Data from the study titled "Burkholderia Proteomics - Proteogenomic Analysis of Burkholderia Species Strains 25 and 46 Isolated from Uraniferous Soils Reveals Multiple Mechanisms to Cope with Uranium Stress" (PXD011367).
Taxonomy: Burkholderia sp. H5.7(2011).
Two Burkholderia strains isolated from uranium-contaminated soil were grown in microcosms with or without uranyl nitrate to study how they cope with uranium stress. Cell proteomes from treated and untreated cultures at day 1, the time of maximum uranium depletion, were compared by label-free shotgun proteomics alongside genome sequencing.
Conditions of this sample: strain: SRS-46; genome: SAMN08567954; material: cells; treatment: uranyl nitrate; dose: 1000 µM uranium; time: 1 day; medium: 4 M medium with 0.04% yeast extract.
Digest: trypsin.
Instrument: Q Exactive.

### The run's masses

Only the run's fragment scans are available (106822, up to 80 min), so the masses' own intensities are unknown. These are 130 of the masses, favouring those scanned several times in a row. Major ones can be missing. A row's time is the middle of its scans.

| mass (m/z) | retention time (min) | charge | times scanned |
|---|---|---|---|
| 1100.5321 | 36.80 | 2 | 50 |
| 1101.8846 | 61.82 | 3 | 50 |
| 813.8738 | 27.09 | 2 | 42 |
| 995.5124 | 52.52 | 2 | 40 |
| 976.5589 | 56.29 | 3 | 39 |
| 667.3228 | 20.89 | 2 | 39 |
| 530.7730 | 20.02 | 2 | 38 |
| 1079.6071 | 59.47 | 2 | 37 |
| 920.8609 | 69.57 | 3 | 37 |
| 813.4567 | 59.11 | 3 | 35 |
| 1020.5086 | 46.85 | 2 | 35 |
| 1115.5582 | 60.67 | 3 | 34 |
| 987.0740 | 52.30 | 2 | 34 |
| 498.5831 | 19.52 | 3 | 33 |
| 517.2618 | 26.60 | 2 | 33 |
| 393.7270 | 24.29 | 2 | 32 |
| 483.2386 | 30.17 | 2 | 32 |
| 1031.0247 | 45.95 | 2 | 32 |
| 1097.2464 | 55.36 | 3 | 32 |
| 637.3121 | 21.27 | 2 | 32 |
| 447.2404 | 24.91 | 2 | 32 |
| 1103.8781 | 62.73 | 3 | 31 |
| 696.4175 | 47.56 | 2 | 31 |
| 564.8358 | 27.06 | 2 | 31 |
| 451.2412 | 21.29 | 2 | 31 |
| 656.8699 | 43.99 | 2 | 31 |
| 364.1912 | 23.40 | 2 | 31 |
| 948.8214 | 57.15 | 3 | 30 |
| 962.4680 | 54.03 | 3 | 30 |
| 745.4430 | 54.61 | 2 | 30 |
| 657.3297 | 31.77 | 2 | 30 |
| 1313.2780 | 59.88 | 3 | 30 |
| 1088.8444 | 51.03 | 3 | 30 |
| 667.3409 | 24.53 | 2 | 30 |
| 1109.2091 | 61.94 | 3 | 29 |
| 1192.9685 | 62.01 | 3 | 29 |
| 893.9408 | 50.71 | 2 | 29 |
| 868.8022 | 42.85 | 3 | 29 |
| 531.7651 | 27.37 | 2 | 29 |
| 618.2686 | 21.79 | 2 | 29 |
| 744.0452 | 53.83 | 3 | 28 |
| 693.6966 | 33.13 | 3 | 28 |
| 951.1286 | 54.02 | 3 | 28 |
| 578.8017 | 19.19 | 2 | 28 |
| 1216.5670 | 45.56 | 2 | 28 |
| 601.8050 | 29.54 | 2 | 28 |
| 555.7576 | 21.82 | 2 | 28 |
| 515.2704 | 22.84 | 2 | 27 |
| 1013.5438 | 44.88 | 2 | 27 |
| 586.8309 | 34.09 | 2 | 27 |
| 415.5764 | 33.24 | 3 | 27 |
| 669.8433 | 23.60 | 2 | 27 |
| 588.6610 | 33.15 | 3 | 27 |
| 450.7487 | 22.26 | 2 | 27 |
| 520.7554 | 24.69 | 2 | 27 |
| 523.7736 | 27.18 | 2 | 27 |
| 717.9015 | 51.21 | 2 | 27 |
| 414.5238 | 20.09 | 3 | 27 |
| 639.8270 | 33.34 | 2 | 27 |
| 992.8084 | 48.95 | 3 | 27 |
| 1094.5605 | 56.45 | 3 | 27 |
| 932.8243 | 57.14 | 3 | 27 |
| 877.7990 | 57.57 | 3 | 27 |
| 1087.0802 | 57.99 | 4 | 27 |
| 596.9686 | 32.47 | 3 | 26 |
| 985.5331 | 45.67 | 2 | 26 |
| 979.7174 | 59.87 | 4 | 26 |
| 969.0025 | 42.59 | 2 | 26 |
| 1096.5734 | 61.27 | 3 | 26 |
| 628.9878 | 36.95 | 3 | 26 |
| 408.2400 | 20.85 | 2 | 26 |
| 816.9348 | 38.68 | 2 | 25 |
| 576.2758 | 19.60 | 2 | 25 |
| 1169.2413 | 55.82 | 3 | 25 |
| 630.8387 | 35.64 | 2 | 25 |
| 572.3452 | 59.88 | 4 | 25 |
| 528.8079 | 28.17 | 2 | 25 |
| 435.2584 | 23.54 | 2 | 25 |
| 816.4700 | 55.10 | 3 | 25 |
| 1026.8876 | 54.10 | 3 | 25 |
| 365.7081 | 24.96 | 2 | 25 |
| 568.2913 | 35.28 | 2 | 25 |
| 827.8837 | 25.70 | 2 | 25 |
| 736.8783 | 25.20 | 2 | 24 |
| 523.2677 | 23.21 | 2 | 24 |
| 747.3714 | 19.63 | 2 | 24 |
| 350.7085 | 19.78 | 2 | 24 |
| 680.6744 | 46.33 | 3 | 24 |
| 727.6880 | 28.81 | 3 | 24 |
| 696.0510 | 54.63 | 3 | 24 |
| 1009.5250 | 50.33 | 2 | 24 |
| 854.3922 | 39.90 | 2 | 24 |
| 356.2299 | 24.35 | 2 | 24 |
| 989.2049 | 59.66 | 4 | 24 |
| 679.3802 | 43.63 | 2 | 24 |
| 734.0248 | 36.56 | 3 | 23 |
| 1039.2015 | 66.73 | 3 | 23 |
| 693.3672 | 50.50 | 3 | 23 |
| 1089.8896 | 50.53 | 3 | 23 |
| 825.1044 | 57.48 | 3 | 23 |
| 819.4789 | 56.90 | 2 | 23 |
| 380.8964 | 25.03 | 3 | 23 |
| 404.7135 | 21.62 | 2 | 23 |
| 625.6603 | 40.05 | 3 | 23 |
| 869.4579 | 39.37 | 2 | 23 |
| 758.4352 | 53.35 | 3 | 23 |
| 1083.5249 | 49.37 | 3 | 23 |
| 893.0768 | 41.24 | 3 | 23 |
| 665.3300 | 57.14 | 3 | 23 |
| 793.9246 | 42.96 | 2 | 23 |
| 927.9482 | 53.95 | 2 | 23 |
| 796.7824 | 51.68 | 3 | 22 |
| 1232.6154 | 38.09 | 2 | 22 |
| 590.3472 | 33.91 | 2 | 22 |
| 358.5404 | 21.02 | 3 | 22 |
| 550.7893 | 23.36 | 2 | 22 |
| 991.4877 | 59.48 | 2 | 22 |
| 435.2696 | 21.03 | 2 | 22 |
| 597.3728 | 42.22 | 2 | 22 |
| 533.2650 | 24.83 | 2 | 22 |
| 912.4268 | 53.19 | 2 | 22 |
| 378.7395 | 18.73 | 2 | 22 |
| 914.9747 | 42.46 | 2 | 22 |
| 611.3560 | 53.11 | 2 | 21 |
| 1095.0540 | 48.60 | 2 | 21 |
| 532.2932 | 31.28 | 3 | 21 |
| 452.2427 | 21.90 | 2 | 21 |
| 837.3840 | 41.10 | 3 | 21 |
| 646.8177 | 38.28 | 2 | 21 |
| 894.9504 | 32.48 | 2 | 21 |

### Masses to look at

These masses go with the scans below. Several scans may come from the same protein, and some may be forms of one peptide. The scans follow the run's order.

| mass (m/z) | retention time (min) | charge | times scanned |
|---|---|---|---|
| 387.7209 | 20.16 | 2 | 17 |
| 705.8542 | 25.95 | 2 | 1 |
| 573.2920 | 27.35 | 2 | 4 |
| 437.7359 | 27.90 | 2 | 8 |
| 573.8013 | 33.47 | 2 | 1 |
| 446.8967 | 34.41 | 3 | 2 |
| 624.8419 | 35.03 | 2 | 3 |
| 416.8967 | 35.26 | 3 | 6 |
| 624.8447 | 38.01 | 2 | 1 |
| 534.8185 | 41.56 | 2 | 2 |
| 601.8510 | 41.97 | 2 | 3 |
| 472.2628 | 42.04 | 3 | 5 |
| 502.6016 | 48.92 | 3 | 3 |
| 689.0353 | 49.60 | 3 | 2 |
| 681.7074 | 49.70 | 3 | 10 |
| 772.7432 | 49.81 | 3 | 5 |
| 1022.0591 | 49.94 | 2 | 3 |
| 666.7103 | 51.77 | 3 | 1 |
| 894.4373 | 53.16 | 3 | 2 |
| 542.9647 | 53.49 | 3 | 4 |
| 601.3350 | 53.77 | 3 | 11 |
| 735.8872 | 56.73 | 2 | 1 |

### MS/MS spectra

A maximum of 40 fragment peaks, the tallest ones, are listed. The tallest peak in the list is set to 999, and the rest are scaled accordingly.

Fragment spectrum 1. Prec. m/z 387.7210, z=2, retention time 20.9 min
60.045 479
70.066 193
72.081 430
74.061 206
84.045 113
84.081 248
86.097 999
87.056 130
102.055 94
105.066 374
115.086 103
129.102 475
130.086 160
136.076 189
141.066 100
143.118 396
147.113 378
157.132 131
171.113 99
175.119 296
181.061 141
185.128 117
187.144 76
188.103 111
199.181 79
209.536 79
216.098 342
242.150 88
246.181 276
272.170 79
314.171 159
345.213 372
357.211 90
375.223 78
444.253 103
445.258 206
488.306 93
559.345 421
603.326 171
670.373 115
Annotated peaks: 147.113 y1, 246.181 y2, 375.223 y3, 488.306 y4, 559.345 y5, 216.098 b2, 129.102 y1-H2O, 130.086 y1-NH3, 357.211 y3-H2O, 670.373 y6-NH3, 60.045 a1, 188.103 a2, 157.132 int(AI-CO), 185.128 int(AI), 314.171 int(AIE), 72.081 V immonium, 84.045 E-H2O immonium, 84.081 K-NH3 immonium, 86.097 L/I immonium, 102.055 E immonium
Shortlist: {"SQAIEVK": "90%"}
Source protein: Acetyltransferase component of pyruvate dehydrogenase complex (WJ35_01410, A0A1B4L9M3, Burkholderia ubonensis)

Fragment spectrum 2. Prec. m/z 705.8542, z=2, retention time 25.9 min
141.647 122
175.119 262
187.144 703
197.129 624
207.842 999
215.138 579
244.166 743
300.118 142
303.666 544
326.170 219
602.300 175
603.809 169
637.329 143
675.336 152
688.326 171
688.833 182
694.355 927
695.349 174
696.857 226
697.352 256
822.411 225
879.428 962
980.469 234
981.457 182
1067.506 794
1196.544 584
Annotated peaks: 175.119 y1, 637.329 y5, 694.355 y6, 822.411 y7, 879.428 y8, 980.469 y9, 1067.506 y10, 1196.544 y11, 215.138 b2, 197.129 b2-H2O, 326.170 b3-H2O, 187.144 a2
Shortlist: {"ITESTGQGAYVER": "90%"}
Source protein: Small-conductance mechanosensitive channel (DF015_22150, A0AB74D4G8, Burkholderia ubonensis)

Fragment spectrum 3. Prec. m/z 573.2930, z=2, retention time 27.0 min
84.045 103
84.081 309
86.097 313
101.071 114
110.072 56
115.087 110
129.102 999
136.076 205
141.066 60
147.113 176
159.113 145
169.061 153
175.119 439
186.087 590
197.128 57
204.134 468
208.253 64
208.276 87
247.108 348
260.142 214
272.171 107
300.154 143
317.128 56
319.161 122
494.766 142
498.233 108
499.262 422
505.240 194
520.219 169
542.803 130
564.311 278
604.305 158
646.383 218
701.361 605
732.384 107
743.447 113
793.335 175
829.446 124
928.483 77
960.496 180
Annotated peaks: 147.113 y1, 204.134 y2, 319.161 y3, 505.240 y4, 604.305 y5, 701.361 y6, 960.496 y8, 186.087 b2, 317.128 b3, 129.102 y1-H2O, 169.061 b2-NH3, 498.233 int(PVWD), 84.045 Q-NH3 immonium, 84.081 K-NH3 immonium, 101.071 Q immonium
Shortlist: {"GQMKPVWDGK": "99%"}
Source protein: Acetyltransferase component of pyruvate dehydrogenase complex (WJ35_01410, A0A1B4L9M3, Burkholderia ubonensis)

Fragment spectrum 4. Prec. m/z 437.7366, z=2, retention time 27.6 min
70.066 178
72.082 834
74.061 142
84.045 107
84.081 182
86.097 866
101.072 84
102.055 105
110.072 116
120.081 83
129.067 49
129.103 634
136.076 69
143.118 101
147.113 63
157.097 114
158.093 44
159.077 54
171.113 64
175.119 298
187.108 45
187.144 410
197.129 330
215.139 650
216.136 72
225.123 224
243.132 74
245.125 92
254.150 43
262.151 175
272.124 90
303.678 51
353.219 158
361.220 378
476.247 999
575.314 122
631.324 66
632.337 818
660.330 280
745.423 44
Annotated peaks: 175.119 y1, 262.151 y2, 361.220 y3, 476.247 y4, 575.314 y5, 632.337 y6, 745.423 y7, 243.132 b2, 158.093 y1-NH3, 245.125 y2-NH3, 225.123 b2-H2O, 102.055 a1, 215.139 a2, 129.103 int(GV-CO), 143.118 int(LG-CO), 157.097 int(GV), 171.113 int(LG), 187.108 int(VS), 272.124 int(GVD), 72.082 V immonium, 84.045 E-H2O immonium, 86.097 L/I immonium
Shortlist: {"ELGVDVSR": "99%"}
Source protein: a variant or close relative of Acetyltransferase component of pyruvate dehydrogenase complex (WJ35_01410, A0A1B4L9M3, Burkholderia ubonensis)

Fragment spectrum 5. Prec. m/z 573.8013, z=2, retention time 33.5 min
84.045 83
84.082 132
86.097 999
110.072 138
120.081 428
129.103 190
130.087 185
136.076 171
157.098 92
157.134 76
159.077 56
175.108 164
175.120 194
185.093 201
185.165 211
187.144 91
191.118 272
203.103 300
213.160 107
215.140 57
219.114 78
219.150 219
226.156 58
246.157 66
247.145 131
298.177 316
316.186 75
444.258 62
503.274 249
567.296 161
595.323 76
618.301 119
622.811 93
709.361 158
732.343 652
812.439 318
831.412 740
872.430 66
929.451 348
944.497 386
Annotated peaks: 175.120 y1, 246.157 y2, 503.274 y4, 618.301 y5, 732.343 y6, 831.412 y7, 944.497 y8, 203.103 b2, 316.186 b3, 185.093 b2-H2O, 298.177 b3-H2O, 175.108 a2, 185.165 int(IV-CO), 187.144 int(TI-CO), 213.160 int(IV), 215.140 int(TI), 86.097 L/I immonium
Shortlist: {"TTIVNDAWAR": "99%"}
Source protein: Carbonic anhydrase 2 (C5615_01395, A0A2S8J5K1, Burkholderia cepacia)

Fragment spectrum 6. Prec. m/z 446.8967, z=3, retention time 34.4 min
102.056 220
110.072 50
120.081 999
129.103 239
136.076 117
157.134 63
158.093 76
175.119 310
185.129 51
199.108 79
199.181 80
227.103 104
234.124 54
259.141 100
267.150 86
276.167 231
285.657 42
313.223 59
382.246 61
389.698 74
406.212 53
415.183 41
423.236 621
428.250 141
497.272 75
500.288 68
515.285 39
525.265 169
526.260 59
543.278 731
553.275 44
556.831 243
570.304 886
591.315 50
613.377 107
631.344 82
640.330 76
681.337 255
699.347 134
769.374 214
Annotated peaks: 175.119 y1, 276.167 y2, 423.236 y3, 570.304 y4, 285.657 y4²⁺, 699.347 y5, 313.223 b3, 428.250 b4, 543.278 b5, 640.330 b6, 769.374 b7, 158.093 y1-NH3, 259.141 y2-NH3, 406.212 y3-NH3, 553.275 y4-NH3, 681.337 y5-H2O, 389.698 y6-H2O²⁺, 525.265 b5-H2O, 515.285 a5, 157.134 int(LA-CO), 185.129 int(LA), 199.108 int(PE-CO), 227.103 int(PE), 415.183 int(LADD), 102.056 E immonium, 120.081 F immonium
Shortlist: {"KLADDPEFFTR": "99%"}
Source protein: Carbonic anhydrase 2 (C5615_01395, A0A2S8J5K1, Burkholderia cepacia)

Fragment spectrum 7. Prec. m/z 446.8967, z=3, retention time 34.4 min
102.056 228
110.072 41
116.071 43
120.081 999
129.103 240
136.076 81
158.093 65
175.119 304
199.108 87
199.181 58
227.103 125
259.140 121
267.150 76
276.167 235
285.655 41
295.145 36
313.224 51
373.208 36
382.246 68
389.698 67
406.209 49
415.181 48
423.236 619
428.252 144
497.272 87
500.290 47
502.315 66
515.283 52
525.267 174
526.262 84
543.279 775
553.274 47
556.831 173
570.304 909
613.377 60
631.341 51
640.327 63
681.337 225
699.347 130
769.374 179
The same precursor as scan 6 and at about the same time. Recurring here: that scan's b6, b7, y1, y2, y3, y4, y4²⁺ and y5.
Annotated peaks: 175.119 y1, 276.167 y2, 423.236 y3, 570.304 y4, 285.655 y4²⁺, 699.347 y5, 313.224 b3, 428.252 b4, 543.279 b5, 640.327 b6, 769.374 b7, 158.093 y1-NH3, 259.140 y2-NH3, 406.209 y3-NH3, 553.274 y4-NH3, 681.337 y5-H2O, 389.698 y6-H2O²⁺, 525.267 b5-H2O, 515.283 a5, 199.108 int(PE-CO), 227.103 int(PE), 267.150 int(FF-CO), 295.145 int(FF), 415.181 int(LADD), 102.056 E immonium, 120.081 F immonium
Shortlist: {"KLADDPEFFTR": "99%"}
Source protein: Carbonic anhydrase 2 (C5615_01395, A0A2S8J5K1, Burkholderia cepacia)

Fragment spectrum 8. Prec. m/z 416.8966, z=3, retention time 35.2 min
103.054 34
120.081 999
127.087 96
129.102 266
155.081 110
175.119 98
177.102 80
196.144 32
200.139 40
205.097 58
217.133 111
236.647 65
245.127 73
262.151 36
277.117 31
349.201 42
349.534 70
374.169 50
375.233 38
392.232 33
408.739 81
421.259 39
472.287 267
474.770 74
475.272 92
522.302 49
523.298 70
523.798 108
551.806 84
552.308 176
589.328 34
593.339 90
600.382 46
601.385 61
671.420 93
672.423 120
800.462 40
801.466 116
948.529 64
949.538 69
Annotated peaks: 175.119 y1, 262.151 y2, 375.233 y3, 472.287 y4, 236.647 y4²⁺, 600.382 y5, 671.420 y6, 800.462 y7, 205.097 b2, 245.127 y2-NH3, 177.102 a2, 127.087 int(GP-CO), 155.081 int(GP), 200.139 int(AK), 277.117 int(FE), 374.169 int(PFE), 120.081 F immonium
Shortlist: {"FGPFEAKPLSR": "99%"}
Source protein: Acetyltransferase component of pyruvate dehydrogenase complex (WJ35_01410, A0A1B4L9M3, Burkholderia ubonensis)

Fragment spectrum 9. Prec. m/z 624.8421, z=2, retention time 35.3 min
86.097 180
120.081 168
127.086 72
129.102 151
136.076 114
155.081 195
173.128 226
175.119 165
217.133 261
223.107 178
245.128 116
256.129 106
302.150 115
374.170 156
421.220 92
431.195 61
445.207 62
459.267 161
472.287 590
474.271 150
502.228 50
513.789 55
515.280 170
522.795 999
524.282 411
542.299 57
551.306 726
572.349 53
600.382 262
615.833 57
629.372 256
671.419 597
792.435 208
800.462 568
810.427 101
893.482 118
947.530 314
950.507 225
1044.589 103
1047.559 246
The same neutral mass as scan 8, in a different charge state and at about the same time. Recurring here: that scan's y1, y4, y5, y6 and y7.
Annotated peaks: 175.119 y1, 472.287 y4, 600.382 y5, 671.419 y6, 800.462 y7, 947.530 y8, 474.271 y8²⁺, 1044.589 y9, 522.795 y9²⁺, 551.306 y10²⁺, 302.150 b3, 513.789 y9-H2O²⁺, 542.299 y10-H2O²⁺, 615.833 precursor-H2O²⁺, 127.086 int(GP-CO), 155.081 int(GP), 217.133 int(PF-CO), 245.128 int(PF), 374.170 int(PFE), 431.195 int(GPFE), 445.207 int(PFEA), 86.097 L/I immonium, 120.081 F immonium
Shortlist: {"FGPFEAKPLSR": "99%"}
Source protein: Acetyltransferase component of pyruvate dehydrogenase complex (WJ35_01410, A0A1B4L9M3, Burkholderia ubonensis)

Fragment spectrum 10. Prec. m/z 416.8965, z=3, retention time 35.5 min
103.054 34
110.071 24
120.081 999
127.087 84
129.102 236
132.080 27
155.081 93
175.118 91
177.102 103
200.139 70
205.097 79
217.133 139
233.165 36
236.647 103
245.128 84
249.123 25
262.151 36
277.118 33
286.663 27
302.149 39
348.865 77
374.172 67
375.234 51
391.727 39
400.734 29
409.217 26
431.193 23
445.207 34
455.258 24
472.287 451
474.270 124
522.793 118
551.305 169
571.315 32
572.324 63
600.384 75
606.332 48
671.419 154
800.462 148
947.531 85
Same precursor as scan 8 and at about the same time. Shared peaks include that scan's y1, y2, y3, y4, y4²⁺, y5, y6 and y7.
Annotated peaks: 175.118 y1, 262.151 y2, 375.234 y3, 472.287 y4, 236.647 y4²⁺, 600.384 y5, 671.419 y6, 800.462 y7, 400.734 y7²⁺, 947.531 y8, 474.270 y8²⁺, 522.793 y9²⁺, 348.865 y9³⁺, 551.305 y10²⁺, 205.097 b2, 302.149 b3, 455.258 y4-NH3, 391.727 y7-H2O²⁺, 177.102 a2, 127.087 int(GP-CO), 155.081 int(GP), 200.139 int(AK), 217.133 int(PF-CO), 245.128 int(PF), 249.123 int(FE-CO), 277.118 int(FE), 374.172 int(PFE), 431.193 int(GPFE), 445.207 int(PFEA), 120.081 F immonium
Shortlist: {"FGPFEAKPLSR": "99%"}
Source protein: Acetyltransferase component of pyruvate dehydrogenase complex (WJ35_01410, A0A1B4L9M3, Burkholderia ubonensis)

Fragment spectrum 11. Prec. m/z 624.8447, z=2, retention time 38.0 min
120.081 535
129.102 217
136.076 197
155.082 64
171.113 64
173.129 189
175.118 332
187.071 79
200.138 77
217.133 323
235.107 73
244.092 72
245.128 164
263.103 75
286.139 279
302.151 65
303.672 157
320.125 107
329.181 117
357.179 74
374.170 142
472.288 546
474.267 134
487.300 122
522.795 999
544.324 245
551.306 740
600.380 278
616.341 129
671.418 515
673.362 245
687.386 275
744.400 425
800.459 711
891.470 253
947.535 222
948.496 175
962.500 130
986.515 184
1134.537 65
Same precursor as scan 9, but 3 min later. Shared peaks include scan 9's y4, y5, y6, y7, y8, y8²⁺, y9²⁺ and y10²⁺.
Annotated peaks: 175.118 y1, 472.288 y4, 600.380 y5, 671.418 y6, 800.459 y7, 947.535 y8, 474.267 y8²⁺, 522.795 y9²⁺, 551.306 y10²⁺, 302.151 b3, 245.128 y2-NH3, 155.082 int(GP), 200.138 int(AK), 329.181 int(EAK), 374.170 int(PFE), 120.081 F immonium
Shortlist: {"FGPFEAKPLSR": "99%"}
Source protein: Acetyltransferase component of pyruvate dehydrogenase complex (WJ35_01410, A0A1B4L9M3, Burkholderia ubonensis)
Further peaks fit a co-eluting peptide: LGDAFAEGLAQR (2+), giving 171.113 b2, 286.139 b3, 357.179 b4, 487.300 y4, 673.362 y6, 744.400 y7, 891.470 y8, 962.500 y9

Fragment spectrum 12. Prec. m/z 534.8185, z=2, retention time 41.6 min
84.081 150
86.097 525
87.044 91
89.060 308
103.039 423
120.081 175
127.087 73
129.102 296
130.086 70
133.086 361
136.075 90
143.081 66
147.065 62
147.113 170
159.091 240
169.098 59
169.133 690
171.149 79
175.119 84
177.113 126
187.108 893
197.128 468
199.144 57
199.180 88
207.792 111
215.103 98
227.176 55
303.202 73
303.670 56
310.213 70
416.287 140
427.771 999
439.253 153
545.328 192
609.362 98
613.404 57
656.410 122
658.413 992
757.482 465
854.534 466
Annotated peaks: 147.113 y1, 303.202 y3, 416.287 y4, 545.328 y5, 658.413 y6, 757.482 y7, 854.534 y8, 427.771 y8²⁺, 215.103 b2, 129.102 y1-H2O, 130.086 y1-NH3, 187.108 a2, 169.133 int(VP-CO), 197.128 int(VP), 310.213 int(PVI), 439.253 int(PVIE), 609.362 int(PVIEIG), 84.081 K-NH3 immonium, 86.097 L/I immonium
Shortlist: {"DVPVIEIGVK": "99%"}
Source protein: Acetyltransferase component of pyruvate dehydrogenase complex (WJ35_01410, A0A1B4L9M3, Burkholderia ubonensis)

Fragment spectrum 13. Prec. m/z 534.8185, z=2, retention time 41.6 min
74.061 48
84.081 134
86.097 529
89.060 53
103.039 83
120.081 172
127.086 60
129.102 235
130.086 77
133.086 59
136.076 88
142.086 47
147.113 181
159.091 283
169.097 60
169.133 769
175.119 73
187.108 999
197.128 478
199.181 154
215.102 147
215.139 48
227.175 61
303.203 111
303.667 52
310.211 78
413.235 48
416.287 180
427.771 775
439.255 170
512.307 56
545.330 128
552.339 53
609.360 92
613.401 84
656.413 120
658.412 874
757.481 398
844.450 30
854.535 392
The same precursor as scan 12 and at about the same time. Shared peaks include scan 12's y1, y3, y4, y5, y6, y7, y8 and y8²⁺.
Annotated peaks: 147.113 y1, 303.203 y3, 416.287 y4, 545.330 y5, 658.412 y6, 757.481 y7, 854.535 y8, 427.771 y8²⁺, 215.102 b2, 129.102 y1-H2O, 130.086 y1-NH3, 187.108 a2, 169.133 int(VP-CO), 197.128 int(VP), 310.211 int(PVI), 439.255 int(PVIE), 552.339 int(PVIEI), 609.360 int(PVIEIG), 84.081 K-NH3 immonium, 86.097 L/I immonium
Shortlist: {"DVPVIEIGVK": "99%"}
Source protein: Acetyltransferase component of pyruvate dehydrogenase complex (WJ35_01410, A0A1B4L9M3, Burkholderia ubonensis)

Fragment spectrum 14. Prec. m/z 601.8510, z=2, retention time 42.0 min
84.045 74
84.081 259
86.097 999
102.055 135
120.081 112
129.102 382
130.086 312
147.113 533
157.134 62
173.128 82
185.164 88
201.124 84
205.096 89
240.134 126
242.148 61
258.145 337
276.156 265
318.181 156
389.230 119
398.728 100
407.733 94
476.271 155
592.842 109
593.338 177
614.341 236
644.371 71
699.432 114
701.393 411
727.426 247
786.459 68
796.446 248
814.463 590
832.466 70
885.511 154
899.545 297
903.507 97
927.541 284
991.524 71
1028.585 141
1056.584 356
Annotated peaks: -
Shortlist: unidentified

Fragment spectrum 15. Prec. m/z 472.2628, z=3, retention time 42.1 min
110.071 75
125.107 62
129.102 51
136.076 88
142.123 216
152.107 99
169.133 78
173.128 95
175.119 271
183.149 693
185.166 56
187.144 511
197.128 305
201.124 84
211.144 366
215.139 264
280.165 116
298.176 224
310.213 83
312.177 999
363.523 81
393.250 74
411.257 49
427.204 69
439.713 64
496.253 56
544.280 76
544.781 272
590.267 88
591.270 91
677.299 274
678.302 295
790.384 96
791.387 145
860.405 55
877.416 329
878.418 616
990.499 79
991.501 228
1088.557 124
Annotated peaks: 175.119 y1, 312.177 y2, 427.204 y3, 590.267 y4, 677.299 y5, 790.384 y6, 877.416 y7, 990.499 y8, 544.280 y9²⁺, 215.139 b2, 197.128 b2-H2O, 310.213 b3-H2O, 187.144 a2, 173.128 int(LS-CO), 183.149 int(LP-CO), 201.124 int(LS), 211.144 int(LP), 280.165 int(PLS-H2O), 298.176 int(PLS), 411.257 int(LPLS), 110.071 H immonium, 136.076 Y immonium
Shortlist: {"LTLPLSLSYDHR": "99%"}
Source protein: Acetyltransferase component of pyruvate dehydrogenase complex (WJ35_01410, A0A1B4L9M3, Burkholderia ubonensis)

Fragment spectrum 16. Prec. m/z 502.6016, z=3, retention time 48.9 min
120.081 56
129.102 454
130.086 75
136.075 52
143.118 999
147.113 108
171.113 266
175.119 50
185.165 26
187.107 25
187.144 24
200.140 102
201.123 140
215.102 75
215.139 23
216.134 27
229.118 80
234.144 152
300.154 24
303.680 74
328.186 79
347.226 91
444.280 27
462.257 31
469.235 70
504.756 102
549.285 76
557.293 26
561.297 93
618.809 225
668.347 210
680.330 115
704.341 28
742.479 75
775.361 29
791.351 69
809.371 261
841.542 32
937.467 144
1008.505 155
Annotated peaks: 147.113 y1, 234.144 y2, 347.226 y3, 462.257 y4, 549.285 y5, 680.330 y6, 809.371 y7, 937.467 y8, 469.235 y8²⁺, 1008.505 y9, 504.756 y9²⁺, 561.297 y10²⁺, 618.809 y11²⁺, 668.347 y12²⁺, 171.113 b2, 129.102 y1-H2O, 130.086 y1-NH3, 216.134 y2-H2O, 791.351 y7-H2O, 143.118 a2, 187.107 int(VD-CO), 200.140 int(AK), 201.123 int(LS), 215.102 int(VD), 229.118 int(DI), 300.154 int(DIA), 328.186 int(LVD)
Shortlist: {"GLVDIAKEMSDLSK": "99%"}
Source protein: a variant or close relative of Acetyltransferase component of pyruvate dehydrogenase complex (WJ35_01410, A0A1B4L9M3, Burkholderia ubonensis)

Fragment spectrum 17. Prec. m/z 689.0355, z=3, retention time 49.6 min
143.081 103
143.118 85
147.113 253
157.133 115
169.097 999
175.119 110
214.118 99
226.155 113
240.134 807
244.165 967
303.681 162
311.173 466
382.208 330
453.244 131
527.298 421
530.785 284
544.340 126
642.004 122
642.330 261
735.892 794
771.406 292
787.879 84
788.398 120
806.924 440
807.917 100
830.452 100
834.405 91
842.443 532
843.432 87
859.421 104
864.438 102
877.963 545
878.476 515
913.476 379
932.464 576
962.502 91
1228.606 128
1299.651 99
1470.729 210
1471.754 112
Annotated peaks: 147.113 y1, 244.165 y2, 527.298 y4, 735.892 y14²⁺, 771.406 y15²⁺, 806.924 y16²⁺, 842.443 y17²⁺, 877.963 y18²⁺, 913.476 y19²⁺, 143.081 b2, 240.134 b3, 311.173 b4, 382.208 b5, 453.244 b6, 226.155 y2-H2O, 169.097 int(AP), 214.118 int(AAA)
Shortlist: {"AAPAAAAAPAGGGELNLLPWPK plus a sodium ion in place of a proton (+21.982 Da), site not determined": "40%"}
Source protein: a variant or close relative of Acetyltransferase component of pyruvate dehydrogenase complex (WJ35_01410, A0A1B4L9M3, Burkholderia ubonensis), if the peptide is right

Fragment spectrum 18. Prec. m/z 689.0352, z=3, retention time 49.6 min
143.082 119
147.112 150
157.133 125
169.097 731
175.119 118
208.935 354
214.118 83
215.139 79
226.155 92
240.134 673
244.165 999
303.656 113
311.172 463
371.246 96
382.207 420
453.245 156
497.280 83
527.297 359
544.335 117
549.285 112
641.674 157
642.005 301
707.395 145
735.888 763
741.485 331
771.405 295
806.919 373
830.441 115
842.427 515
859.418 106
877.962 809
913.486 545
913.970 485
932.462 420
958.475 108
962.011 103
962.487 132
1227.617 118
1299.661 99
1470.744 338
Annotated peaks: 147.112 y1, 244.165 y2, 527.297 y4, 735.888 y14²⁺, 771.405 y15²⁺, 806.919 y16²⁺, 877.962 y18²⁺, 913.486 y19²⁺, 962.011 y20²⁺, 641.674 y20³⁺, 143.082 b2, 240.134 b3, 311.172 b4, 382.207 b5, 453.245 b6, 226.155 y2-H2O, 169.097 int(AP), 214.118 int(AAA), 642.005 y20³⁺ M+1
Shortlist: {"AAPAAAAAPAGGGELNLLPWPK with a sodium ion in place of a proton (+21.982 Da); the site is not settled": "40%"}
Source protein: a variant or close relative of Acetyltransferase component of pyruvate dehydrogenase complex (WJ35_01410, A0A1B4L9M3, Burkholderia ubonensis), if the peptide is right

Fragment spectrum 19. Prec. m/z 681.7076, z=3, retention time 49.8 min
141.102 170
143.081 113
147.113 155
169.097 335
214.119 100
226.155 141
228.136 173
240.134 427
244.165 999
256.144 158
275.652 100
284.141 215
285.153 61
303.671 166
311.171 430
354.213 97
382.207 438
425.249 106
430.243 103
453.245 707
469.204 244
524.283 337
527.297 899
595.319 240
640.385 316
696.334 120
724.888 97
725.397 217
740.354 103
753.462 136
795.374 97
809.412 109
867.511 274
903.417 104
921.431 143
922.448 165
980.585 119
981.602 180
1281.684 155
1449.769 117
Annotated peaks: 147.113 y1, 244.165 y2, 430.243 y3, 527.297 y4, 640.385 y5, 753.462 y6, 867.511 y7, 980.585 y8, 143.081 b2, 240.134 b3, 311.171 b4, 382.207 b5, 453.245 b6, 524.283 b7, 595.319 b8, 226.155 y2-H2O, 354.213 a5, 425.249 a6, 141.102 int(AP-CO), 169.097 int(AP), 214.119 int(AAA), 228.136 int(LN), 256.144 int(PW-CO), 284.141 int(PW), 285.153 int(AAAA), 469.204 int(PAGGGE)
Shortlist: {"AAPAAAAAPAGGGELNLLPWPK": "99%"}
Source protein: a variant or close relative of Acetyltransferase component of pyruvate dehydrogenase complex (WJ35_01410, A0A1B4L9M3, Burkholderia ubonensis)

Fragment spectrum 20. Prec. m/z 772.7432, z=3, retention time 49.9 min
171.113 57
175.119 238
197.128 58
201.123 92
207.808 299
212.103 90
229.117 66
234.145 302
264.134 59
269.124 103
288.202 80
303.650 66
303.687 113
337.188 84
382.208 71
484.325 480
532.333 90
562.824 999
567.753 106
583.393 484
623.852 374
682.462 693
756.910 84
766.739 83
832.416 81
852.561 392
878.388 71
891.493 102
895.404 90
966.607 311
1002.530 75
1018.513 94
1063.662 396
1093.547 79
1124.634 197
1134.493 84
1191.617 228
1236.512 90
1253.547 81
Annotated peaks: 175.119 y1, 288.202 y2, 484.325 y4, 583.393 y5, 682.462 y6, 852.561 y8, 966.607 y9, 1063.662 y10, 532.333 y10²⁺, 895.404 b7, 1253.547 b11, 878.388 b7-NH3, 1134.493 b10-H2O, 567.753 b10-H2O²⁺, 1236.512 b11-NH3, 264.134 a2, 766.739 precursor-H2O³⁺, 171.113 int(GL), 197.128 int(VP), 212.103 int(PN), 269.124 int(PNG), 382.208 int(PNGL)
Shortlist: {"QYYHVGFAADTPNGLVVPVIR": "90%"}
Source protein: a variant or close relative of Acetyltransferase component of pyruvate dehydrogenase complex (WJ35_01410, A0A1B4L9M3, Burkholderia ubonensis)

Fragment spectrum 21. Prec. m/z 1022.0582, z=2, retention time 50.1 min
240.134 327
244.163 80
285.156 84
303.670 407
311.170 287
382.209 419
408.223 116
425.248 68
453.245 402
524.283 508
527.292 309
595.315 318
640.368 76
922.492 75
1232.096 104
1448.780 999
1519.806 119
The same neutral mass as scan 19, in a different charge state and at about the same time. The peaks in common include scan 19's b3, b4, b5, b6, b7, b8, y2 and y4.
Annotated peaks: 244.163 y2, 527.292 y4, 1448.780 y14, 1519.806 y15, 240.134 b3, 311.170 b4, 382.209 b5, 453.245 b6, 524.283 b7, 595.315 b8, 425.248 a6, 285.156 int(AAAA)
Shortlist: {"AAPAAAAAPAGGGELNLLPWPK": "90%"}
Source protein: a variant or close relative of Acetyltransferase component of pyruvate dehydrogenase complex (WJ35_01410, A0A1B4L9M3, Burkholderia ubonensis)

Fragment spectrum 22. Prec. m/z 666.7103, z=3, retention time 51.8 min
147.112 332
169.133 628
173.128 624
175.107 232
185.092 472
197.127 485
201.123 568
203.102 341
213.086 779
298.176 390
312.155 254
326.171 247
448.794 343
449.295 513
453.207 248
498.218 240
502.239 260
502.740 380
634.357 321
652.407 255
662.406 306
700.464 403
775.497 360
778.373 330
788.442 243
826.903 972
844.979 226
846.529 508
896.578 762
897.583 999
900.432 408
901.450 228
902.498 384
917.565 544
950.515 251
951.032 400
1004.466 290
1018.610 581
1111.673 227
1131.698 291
Annotated peaks: 147.112 y1, 700.464 y6, 896.578 y8, 448.794 y8²⁺, 197.127 b2, 312.155 b3, 502.239 b9²⁺, 169.133 a2, 326.171 int(PDI), 498.218 int(PDIGD)
Shortlist: {"VPDIGDYKDVPVIEVLVK": "90%"}
Source protein: Acetyltransferase component of pyruvate dehydrogenase complex (WJ35_01410, A0A1B4L9M3, Burkholderia ubonensis)
Further peaks fit a co-eluting peptide: TTLTAAITTVLTK (2+), giving 203.102 b2, 662.406 y6, 846.529 y8, 917.565 y9, 1018.610 y10, 1131.698 y11

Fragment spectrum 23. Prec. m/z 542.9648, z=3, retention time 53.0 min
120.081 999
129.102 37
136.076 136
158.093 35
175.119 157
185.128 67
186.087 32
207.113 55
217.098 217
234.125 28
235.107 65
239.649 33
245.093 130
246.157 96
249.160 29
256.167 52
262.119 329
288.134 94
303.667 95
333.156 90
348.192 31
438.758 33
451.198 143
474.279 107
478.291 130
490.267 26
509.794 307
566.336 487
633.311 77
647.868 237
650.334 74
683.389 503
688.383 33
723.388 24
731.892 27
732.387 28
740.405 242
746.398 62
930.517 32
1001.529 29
Annotated peaks: 175.119 y1, 478.291 y3, 239.649 y3²⁺, 509.794 y9²⁺, 566.336 y10²⁺, 647.868 y11²⁺, 683.389 y12²⁺, 740.405 y13²⁺, 262.119 b2, 333.156 b3, 158.093 y1-NH3, 731.892 y13-NH3²⁺, 245.093 b2-NH3, 234.125 a2, 185.128 int(AL), 186.087 int(NA), 207.113 int(AY-CO), 235.107 int(AY), 348.192 int(AYL), 120.081 F immonium, 136.076 Y immonium
Shortlist: {"FNAYLGALLADFRR": "95%"}
Source protein: Acetyltransferase component of pyruvate dehydrogenase complex (WJ35_01410, A0A1B4L9M3, Burkholderia ubonensis)

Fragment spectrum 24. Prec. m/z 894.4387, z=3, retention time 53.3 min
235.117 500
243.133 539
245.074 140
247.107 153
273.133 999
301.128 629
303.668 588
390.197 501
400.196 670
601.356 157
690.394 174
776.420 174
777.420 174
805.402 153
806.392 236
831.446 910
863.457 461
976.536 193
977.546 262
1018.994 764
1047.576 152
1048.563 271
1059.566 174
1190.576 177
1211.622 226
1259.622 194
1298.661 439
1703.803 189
Annotated peaks: 601.356 y5, 831.446 y7, 1059.566 y9, 1259.622 y11, 1703.803 y15, 1018.994 y18²⁺, 1190.576 y21²⁺, 301.128 b2, 400.196 b3, 273.133 a2, 235.117 int(PH), 243.133 int(EL), 245.074 int(DE)
Shortlist: {"NWVMIPHVTNNDEADITELEALR isolated at M+1": "90%"}
Source protein: a variant or close relative of Acetyltransferase component of pyruvate dehydrogenase complex (WJ35_01410, A0A1B4L9M3, Burkholderia ubonensis)

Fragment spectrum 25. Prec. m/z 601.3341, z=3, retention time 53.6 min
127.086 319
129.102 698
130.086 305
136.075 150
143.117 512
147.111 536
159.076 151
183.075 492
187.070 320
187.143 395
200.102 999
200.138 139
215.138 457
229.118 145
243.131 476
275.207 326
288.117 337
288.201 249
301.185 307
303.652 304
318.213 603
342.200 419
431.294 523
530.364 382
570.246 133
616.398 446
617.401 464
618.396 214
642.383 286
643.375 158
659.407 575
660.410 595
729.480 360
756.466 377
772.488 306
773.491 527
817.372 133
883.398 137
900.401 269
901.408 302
Annotated peaks: -
Shortlist: no confident match

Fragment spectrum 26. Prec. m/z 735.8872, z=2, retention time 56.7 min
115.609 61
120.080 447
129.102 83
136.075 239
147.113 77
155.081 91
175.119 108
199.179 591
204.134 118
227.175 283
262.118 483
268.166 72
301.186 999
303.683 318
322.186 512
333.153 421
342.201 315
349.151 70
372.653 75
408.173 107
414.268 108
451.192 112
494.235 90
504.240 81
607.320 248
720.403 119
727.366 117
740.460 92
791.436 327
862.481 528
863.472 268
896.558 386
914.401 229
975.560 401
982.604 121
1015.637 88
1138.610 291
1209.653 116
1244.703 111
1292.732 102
Compared with scan 23, this peptide measures about 156.11 Da lighter. The peaks in common include scan 23's b2, b3 and y1. Shifted by that mass: scan 23's y3 to 322.186 (y2 here).
Annotated peaks: 175.119 y1, 322.186 y2, 862.481 y8, 975.560 y9, 1138.610 y10, 1209.653 y11, 262.118 b2, 333.153 b3, 727.366 precursor-NH3²⁺, 349.151 int(NAY), 120.080 F immonium, 136.075 Y immonium
Shortlist: {"FNAYLGALLADFR": "85%"}
Source protein: Acetyltransferase component of pyruvate dehydrogenase complex (WJ35_01410, A0A1B4L9M3, Burkholderia ubonensis)
Further peaks fit a co-eluting peptide: LLDFGAIVNLLPGK (2+), giving 147.113 y1, 204.134 y2, 227.175 b2, 301.186 y3, 342.201 b3, 414.268 y4, 740.460 y7

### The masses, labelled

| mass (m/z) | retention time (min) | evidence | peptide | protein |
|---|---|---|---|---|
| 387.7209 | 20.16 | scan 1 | SQAIEVK | Acetyltransferase component of pyruvate dehydrogenase complex (A0A1B4L9M3) |
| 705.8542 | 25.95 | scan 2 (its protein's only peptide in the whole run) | ITESTGQGAYVER | Small-conductance mechanosensitive channel (A0AB74D4G8) (rests on one peptide) |
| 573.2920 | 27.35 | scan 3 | GQMKPVWDGK | Acetyltransferase component of pyruvate dehydrogenase complex (A0A1B4L9M3) |
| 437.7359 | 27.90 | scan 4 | ELGVDVSR | a variant or close relative of Acetyltransferase component of pyruvate dehydrogenase complex (A0A1B4L9M3) |
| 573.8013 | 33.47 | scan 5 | TTIVNDAWAR | Carbonic anhydrase 2 (A0A2S8J5K1) |
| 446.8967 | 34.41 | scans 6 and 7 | KLADDPEFFTR | Carbonic anhydrase 2 (A0A2S8J5K1) |
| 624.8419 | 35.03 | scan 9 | FGPFEAKPLSR | Acetyltransferase component of pyruvate dehydrogenase complex (A0A1B4L9M3) |
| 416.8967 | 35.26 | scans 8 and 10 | FGPFEAKPLSR | Acetyltransferase component of pyruvate dehydrogenase complex (A0A1B4L9M3) |
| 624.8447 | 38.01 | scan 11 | FGPFEAKPLSR | Acetyltransferase component of pyruvate dehydrogenase complex (A0A1B4L9M3) |
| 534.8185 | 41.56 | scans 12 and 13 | DVPVIEIGVK | Acetyltransferase component of pyruvate dehydrogenase complex (A0A1B4L9M3) |
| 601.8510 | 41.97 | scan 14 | unknown | - |
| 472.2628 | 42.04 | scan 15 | LTLPLSLSYDHR | Acetyltransferase component of pyruvate dehydrogenase complex (A0A1B4L9M3) |
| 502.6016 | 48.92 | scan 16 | GLVDIAKEMSDLSK | a variant or close relative of Acetyltransferase component of pyruvate dehydrogenase complex (A0A1B4L9M3) |
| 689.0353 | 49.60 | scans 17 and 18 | AAPAAAAAPAGGGELNLLPWPK and a sodium ion in place of a proton (+21.982 Da), position not fixed by the fragments (only a guess) | a variant or close relative of Acetyltransferase component of pyruvate dehydrogenase complex (A0A1B4L9M3), if the peptide is right |
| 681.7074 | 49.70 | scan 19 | AAPAAAAAPAGGGELNLLPWPK | a variant or close relative of Acetyltransferase component of pyruvate dehydrogenase complex (A0A1B4L9M3) |
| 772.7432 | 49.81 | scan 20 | QYYHVGFAADTPNGLVVPVIR | a variant or close relative of Acetyltransferase component of pyruvate dehydrogenase complex (A0A1B4L9M3) |
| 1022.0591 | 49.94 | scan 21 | AAPAAAAAPAGGGELNLLPWPK | a variant or close relative of Acetyltransferase component of pyruvate dehydrogenase complex (A0A1B4L9M3) |
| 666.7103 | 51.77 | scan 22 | VPDIGDYKDVPVIEVLVK | Acetyltransferase component of pyruvate dehydrogenase complex (A0A1B4L9M3) |
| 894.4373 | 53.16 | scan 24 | NWVMIPHVTNNDEADITELEALR isolated at M+1 | a variant or close relative of Acetyltransferase component of pyruvate dehydrogenase complex (A0A1B4L9M3) |
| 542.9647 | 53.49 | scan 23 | FNAYLGALLADFRR | Acetyltransferase component of pyruvate dehydrogenase complex (A0A1B4L9M3) |
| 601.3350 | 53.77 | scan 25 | unknown | - |
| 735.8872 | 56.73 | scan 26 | FNAYLGALLADFR | Acetyltransferase component of pyruvate dehydrogenase complex (A0A1B4L9M3) |

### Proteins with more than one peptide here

- Scans 1, 3, 4, 8, 9, 10, 11, 12, 13, 15, 16, 19, 20, 21, 22, 23, 24 and 26: 13 peptides of Acetyltransferase component of pyruvate dehydrogenase complex (WJ35_01410, A0A1B4L9M3, Burkholderia ubonensis) or of its close relatives. Scans 17 and 18 may belong here too.
- Scans 5, 6 and 7: 2 peptides of Carbonic anhydrase 2 (C5615_01395, A0A2S8J5K1, Burkholderia cepacia). These scans cover residues 22-32 and 166-175 of its 255 residues.